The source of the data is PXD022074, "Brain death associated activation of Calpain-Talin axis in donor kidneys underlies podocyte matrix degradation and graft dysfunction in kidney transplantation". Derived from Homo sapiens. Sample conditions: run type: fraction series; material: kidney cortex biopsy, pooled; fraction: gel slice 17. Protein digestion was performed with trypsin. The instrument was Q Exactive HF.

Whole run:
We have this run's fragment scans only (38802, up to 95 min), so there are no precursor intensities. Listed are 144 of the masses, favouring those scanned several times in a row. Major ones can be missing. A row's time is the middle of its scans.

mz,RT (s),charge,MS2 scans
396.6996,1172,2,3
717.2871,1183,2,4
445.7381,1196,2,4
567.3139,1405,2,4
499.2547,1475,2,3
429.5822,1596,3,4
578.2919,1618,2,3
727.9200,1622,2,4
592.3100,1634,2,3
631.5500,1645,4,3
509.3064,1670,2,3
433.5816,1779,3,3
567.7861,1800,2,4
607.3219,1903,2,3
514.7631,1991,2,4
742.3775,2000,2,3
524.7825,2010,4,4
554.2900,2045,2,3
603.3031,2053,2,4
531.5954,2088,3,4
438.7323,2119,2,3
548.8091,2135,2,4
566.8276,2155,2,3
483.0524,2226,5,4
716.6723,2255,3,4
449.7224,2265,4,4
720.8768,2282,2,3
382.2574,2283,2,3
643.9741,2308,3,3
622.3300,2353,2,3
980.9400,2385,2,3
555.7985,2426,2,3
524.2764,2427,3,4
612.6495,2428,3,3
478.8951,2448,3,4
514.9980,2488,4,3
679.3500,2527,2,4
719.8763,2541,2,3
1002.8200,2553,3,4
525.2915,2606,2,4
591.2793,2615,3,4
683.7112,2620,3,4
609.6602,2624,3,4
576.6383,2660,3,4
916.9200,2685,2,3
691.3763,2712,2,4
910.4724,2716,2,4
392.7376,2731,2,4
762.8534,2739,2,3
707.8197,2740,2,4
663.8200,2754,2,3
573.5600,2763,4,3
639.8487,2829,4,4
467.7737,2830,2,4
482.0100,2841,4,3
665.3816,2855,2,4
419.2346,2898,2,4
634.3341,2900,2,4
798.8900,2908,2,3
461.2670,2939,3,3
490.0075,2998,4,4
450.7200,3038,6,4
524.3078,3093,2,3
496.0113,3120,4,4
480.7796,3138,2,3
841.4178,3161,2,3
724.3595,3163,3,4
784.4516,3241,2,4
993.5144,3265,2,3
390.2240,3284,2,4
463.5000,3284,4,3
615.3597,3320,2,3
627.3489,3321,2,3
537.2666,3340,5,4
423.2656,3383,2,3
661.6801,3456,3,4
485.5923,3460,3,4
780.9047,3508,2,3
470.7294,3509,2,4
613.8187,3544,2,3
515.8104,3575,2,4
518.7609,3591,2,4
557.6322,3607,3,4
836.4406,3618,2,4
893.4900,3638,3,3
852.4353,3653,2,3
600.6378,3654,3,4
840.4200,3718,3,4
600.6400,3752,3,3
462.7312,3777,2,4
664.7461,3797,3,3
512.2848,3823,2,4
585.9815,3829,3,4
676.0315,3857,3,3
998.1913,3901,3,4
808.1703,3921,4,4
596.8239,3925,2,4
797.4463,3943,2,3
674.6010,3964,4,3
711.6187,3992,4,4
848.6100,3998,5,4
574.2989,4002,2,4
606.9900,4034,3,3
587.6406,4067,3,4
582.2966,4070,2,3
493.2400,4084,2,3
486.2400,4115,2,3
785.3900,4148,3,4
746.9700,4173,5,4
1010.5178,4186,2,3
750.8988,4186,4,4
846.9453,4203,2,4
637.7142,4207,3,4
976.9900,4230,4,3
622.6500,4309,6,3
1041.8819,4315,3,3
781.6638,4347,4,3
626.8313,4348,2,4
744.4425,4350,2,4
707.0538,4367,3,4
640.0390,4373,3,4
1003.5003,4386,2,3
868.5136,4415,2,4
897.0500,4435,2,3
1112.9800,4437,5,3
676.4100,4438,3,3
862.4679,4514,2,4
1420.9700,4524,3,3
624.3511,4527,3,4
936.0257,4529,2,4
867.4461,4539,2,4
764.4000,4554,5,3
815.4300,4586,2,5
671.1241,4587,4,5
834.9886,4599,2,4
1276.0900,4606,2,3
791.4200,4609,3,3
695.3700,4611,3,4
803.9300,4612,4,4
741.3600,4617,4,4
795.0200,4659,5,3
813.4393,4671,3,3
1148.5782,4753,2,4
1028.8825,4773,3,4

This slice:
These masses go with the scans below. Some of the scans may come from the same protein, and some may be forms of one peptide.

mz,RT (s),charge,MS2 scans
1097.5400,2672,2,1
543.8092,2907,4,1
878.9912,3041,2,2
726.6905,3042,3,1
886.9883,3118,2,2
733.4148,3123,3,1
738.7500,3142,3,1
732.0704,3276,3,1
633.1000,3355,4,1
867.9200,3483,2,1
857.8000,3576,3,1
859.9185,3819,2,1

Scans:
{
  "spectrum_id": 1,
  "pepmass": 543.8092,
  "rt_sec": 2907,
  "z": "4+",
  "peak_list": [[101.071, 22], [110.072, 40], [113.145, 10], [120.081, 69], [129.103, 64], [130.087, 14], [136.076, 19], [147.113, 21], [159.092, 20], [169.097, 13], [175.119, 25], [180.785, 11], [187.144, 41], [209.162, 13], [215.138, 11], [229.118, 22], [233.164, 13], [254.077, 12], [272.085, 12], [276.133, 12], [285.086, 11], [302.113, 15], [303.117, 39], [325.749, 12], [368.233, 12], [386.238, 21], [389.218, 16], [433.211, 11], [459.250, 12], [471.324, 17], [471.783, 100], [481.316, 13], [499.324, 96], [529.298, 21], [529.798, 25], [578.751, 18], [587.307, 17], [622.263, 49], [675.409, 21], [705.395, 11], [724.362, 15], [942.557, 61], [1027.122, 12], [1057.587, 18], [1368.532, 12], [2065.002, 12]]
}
Identified fragments:
ion	m/z
y1-18	129.10
y1-17	130.09
y1	147.11
b2-17	169.10
b4-18	368.23
b4	386.24
y9^2	471.78
b5-18	481.32
b5	499.32
y10^2	529.30
y10^2 isotope	529.80
y6	675.41
y9	942.56
y10	1057.59
Hits:
1) KGSLLIDSSTIDPAVSKELAK (fairly high, 90%)

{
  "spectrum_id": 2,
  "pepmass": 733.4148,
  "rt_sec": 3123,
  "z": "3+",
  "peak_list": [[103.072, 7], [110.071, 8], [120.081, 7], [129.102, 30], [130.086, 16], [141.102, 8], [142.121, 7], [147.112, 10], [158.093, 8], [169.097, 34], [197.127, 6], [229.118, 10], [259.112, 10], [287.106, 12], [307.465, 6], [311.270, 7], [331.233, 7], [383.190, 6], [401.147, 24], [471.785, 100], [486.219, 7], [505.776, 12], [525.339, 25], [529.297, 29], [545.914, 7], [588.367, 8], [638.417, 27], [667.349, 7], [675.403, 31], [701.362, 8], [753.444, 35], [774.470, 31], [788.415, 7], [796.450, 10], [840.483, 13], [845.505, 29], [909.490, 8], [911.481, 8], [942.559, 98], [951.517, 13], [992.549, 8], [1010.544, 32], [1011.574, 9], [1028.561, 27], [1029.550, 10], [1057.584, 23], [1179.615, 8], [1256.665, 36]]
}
Identified fragments:
ion	m/z
y1-18	129.10
y1-17	130.09
int(PA-28)	141.10
y1	147.11
int(PA)	169.10
int(ID)	229.12
y3	331.23
int(DPAV)	383.19
y9^2	471.79
b10-18^2	505.78
b5	525.34
y10^2	529.30
y5	588.37
b6	638.42
y6	675.40
b7	753.44
y7	774.47
b8	840.48
y8	845.51
b9-18	909.49
y9	942.56
b10-18	1010.54
b10	1028.56
y10	1057.58
b12	1256.67
Hits:
1) [Delta:H(2)C(2)]-KGSLLIDSSTIDPAVSKELAK (very low, 35%)

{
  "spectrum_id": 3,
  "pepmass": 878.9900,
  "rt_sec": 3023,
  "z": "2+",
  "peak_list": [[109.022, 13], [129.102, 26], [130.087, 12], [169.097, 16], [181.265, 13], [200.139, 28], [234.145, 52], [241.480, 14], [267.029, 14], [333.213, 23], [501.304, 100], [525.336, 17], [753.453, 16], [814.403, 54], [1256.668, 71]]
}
Identified fragments: no assignments
Hits: unidentified

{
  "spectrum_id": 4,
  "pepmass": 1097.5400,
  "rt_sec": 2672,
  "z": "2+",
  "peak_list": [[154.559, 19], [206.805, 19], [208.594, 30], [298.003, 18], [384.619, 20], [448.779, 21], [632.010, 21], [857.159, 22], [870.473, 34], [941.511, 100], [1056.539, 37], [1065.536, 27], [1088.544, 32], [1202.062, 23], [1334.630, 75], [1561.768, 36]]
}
Identified fragments:
ion	m/z
y10	870.47
y11	941.51
y12	1056.54
prec-64^2	1065.54
y17	1561.77
Hits:
1) EVEKM[Oxidation]GAVFMDAPVSGGVGAAR (low, 60%)

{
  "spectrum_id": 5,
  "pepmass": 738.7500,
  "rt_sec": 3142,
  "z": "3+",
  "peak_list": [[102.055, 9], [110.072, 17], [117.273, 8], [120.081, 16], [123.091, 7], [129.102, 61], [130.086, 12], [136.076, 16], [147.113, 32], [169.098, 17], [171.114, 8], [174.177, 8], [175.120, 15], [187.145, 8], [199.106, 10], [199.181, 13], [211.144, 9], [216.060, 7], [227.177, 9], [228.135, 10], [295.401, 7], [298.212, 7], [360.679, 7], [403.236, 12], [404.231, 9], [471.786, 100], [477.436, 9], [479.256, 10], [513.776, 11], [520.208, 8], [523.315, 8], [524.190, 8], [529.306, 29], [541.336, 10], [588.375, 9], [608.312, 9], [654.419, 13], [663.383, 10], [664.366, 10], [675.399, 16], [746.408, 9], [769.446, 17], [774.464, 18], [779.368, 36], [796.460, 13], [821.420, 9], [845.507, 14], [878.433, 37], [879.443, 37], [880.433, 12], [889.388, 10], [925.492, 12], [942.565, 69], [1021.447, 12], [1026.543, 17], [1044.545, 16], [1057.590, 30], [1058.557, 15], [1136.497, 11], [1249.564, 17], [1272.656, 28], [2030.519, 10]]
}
Compared with scan 1, this peptide measures about 42.02 Da heavier. Shared peaks include scan 1's y1, y6, y9, y9^2, y10 and y10^2. Shifted by that mass: scan 1's b5 to 541.34.
Identified fragments:
ion	m/z
imm E	102.06
y1-18	129.10
y1-17	130.09
y1	147.11
int(PA)	169.10
b1	171.11
int(LL-28)	199.18
int(LL)	227.18
b2	228.14
y9^2	471.79
b10-18^2	513.78
b5-18	523.32
y10^2	529.31
b5	541.34
y5	588.38
b6	654.42
y6	675.40
b7	769.45
y7	774.46
y8	845.51
b9-18	925.49
y9	942.57
b10-18	1026.54
b10	1044.55
y10	1057.59
b12	1272.66
Hits:
1) [Acetyl]-KGSLLIDSSTIDPAVSKELAK (medium, 80%)

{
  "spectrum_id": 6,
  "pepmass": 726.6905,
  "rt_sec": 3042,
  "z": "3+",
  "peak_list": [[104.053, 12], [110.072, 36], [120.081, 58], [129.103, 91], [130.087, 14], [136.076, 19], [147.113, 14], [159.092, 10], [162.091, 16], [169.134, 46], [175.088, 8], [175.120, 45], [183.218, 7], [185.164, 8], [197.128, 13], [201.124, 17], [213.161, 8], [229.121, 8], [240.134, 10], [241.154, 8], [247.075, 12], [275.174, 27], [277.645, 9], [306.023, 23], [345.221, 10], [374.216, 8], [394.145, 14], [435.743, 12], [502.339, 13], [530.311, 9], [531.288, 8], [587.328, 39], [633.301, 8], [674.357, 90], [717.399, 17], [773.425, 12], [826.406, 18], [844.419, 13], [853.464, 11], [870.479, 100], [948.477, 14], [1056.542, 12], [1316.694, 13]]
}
Identified fragments:
ion	m/z
imm M	104.05
imm F	120.08
int(PV-28)	169.13
y1	175.12
int(PV)	197.13
a2	201.12
b2	229.12
int(MD)	247.08
y4	374.22
int(FMD)	394.15
y10^2	435.74
y6	530.31
y7	587.33
y8	674.36
y9	773.43
b8-18	826.41
b8	844.42
y10-17	853.46
y10	870.48
y12	1056.54
Hits:
1) EVEKMGAVFMDAPVSGGVGAAR (fairly high, 90%)

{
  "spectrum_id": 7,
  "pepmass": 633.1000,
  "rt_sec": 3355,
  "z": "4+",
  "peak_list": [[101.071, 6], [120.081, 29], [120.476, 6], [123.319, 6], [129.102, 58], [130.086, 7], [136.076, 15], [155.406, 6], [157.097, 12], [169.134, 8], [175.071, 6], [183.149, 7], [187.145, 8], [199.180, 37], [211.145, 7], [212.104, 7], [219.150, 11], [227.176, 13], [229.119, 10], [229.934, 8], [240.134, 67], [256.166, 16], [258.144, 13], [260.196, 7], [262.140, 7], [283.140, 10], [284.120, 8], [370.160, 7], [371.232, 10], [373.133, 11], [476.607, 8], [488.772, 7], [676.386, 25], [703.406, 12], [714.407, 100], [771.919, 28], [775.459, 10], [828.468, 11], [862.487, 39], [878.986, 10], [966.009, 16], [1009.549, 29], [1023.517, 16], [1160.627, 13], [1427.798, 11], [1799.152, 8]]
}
Identified fragments:
ion	m/z
y1-18	129.10
y1-17	130.09
int(SS)	175.07
int(LL-28)	199.18
int(LL)	227.18
int(ID)	229.12
b3-18	240.13
b3	258.14
b4	371.23
y13^3	476.61
y6	703.41
y13^2	714.41
y14^2	771.92
y15^2	828.47
y16^2	878.99
y18^2	966.01
y19^2	1023.52
y13	1427.80
Hits:
1) GSLLIDSSTIDPAVSKELAKEVEK (fairly high, 90%)

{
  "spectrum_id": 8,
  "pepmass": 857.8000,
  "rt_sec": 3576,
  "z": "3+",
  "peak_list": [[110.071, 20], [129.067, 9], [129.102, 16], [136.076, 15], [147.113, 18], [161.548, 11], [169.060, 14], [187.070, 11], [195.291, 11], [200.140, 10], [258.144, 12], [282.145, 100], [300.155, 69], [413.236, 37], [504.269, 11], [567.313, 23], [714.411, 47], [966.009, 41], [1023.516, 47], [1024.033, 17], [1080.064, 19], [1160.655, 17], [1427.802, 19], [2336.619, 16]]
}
Identified fragments:
ion	m/z
y1-18	129.10
y1	147.11
b2-18	169.06
b2	187.07
int(AK)	200.14
y2-18	258.14
b3-18	282.15
b3	300.16
b4	413.24
y4	504.27
y13^2	714.41
y18^2	966.01
y19^2	1023.52
y20^2	1080.06
y10	1160.66
y13	1427.80
Hits:
1) [Acetyl]-GSLLIDSSTIDPAVSKELAKEVEK (low, 40%)

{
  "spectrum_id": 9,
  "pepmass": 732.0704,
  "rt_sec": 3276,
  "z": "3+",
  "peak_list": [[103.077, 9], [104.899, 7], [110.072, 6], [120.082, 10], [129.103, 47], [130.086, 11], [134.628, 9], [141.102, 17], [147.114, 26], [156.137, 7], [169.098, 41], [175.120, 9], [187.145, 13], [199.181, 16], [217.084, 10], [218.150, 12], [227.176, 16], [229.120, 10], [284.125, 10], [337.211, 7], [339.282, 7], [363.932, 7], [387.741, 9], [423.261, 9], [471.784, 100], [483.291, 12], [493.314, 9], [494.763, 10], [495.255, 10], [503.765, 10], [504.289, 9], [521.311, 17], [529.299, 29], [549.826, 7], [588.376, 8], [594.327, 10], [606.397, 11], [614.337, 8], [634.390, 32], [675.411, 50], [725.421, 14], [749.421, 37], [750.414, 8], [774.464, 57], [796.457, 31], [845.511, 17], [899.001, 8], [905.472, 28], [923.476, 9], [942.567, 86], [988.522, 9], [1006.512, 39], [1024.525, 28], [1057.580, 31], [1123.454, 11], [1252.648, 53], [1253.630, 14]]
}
Identified fragments: no assignments
Hits: none found

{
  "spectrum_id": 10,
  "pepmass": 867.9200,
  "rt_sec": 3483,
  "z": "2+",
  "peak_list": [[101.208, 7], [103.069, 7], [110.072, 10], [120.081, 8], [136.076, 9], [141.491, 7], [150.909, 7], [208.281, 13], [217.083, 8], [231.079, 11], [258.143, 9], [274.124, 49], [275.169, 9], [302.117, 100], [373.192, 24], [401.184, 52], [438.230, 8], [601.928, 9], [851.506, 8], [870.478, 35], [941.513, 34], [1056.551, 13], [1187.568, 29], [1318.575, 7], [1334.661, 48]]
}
Identified fragments:
ion	m/z
imm F	120.08
b2	231.08
a3	274.12
b3	302.12
a4	373.19
b4	401.18
y10	870.48
y11	941.51
y12	1056.55
y13	1187.57
y14	1334.66
Hits:
1) [Delta:H(2)C(2)]-M[Oxidation]GAVFMDAPVSGGVGAAR (low, 40%)

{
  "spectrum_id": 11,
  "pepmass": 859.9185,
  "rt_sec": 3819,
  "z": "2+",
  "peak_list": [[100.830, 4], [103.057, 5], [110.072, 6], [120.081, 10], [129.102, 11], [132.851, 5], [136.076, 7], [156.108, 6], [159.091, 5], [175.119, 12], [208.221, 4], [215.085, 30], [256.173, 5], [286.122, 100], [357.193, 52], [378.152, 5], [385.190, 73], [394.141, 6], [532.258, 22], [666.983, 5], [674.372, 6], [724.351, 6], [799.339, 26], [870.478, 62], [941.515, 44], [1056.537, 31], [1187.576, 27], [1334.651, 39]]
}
Identified fragments:
ion	m/z
imm F	120.08
y1	175.12
b2	215.09
b3	286.12
a4	357.19
b4	385.19
int(FMD)	394.14
b5	532.26
y10	870.48
y11	941.52
y12	1056.54
y13	1187.58
y14	1334.65
Hits:
1) [Delta:H(2)C(2)]-MGAVFMDAPVSGGVGAAR (low, 40%)

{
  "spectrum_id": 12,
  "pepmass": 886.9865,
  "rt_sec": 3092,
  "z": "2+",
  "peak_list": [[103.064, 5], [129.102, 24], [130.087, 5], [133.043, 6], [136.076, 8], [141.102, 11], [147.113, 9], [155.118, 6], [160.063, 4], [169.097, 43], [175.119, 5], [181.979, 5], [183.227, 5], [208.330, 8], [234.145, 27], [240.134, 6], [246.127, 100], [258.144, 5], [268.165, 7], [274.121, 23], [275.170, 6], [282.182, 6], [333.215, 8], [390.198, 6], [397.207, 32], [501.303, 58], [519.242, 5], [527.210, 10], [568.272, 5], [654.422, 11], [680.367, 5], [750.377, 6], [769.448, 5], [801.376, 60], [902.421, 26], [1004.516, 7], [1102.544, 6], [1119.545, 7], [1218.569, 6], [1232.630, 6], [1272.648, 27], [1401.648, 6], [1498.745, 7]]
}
Identified fragments: no assignments
Hits: unidentified

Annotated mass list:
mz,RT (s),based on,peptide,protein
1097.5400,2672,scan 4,EVEKM[Oxidation]GAVFMDAPVSGGVGAAR (uncertain),"HIBADH, if the peptide is right"
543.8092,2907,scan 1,KGSLLIDSSTIDPAVSKELAK,HIBADH
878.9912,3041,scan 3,unknown,-
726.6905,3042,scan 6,EVEKMGAVFMDAPVSGGVGAAR,HIBADH
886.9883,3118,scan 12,unknown,-
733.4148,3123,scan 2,[Delta:H(2)C(2)]-KGSLLIDSSTIDPAVSKELAK (only a guess),"HIBADH, if the peptide is right"
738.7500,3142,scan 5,[Acetyl]-KGSLLIDSSTIDPAVSKELAK (uncertain),"HIBADH, if the peptide is right"
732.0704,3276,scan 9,unknown,-
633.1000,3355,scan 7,GSLLIDSSTIDPAVSKELAKEVEK,HIBADH
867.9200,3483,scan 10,[Delta:H(2)C(2)]-M[Oxidation]GAVFMDAPVSGGVGAAR (only a guess),"HIBADH, if the peptide is right"
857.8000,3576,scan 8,[Acetyl]-GSLLIDSSTIDPAVSKELAKEVEK (only a guess),"HIBADH, if the peptide is right"
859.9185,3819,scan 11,[Delta:H(2)C(2)]-MGAVFMDAPVSGGVGAAR (only a guess),"HIBADH, if the peptide is right"

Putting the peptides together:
- Scans 1, 6 and 7: 3 peptides of 3-hydroxyisobutyrate dehydrogenase, mitochondrial (HIBADH, P31937). These scans cover residues 125-167 of its 336 residues. Scans 2, 4, 5, 8, 10 and 11 may belong here too.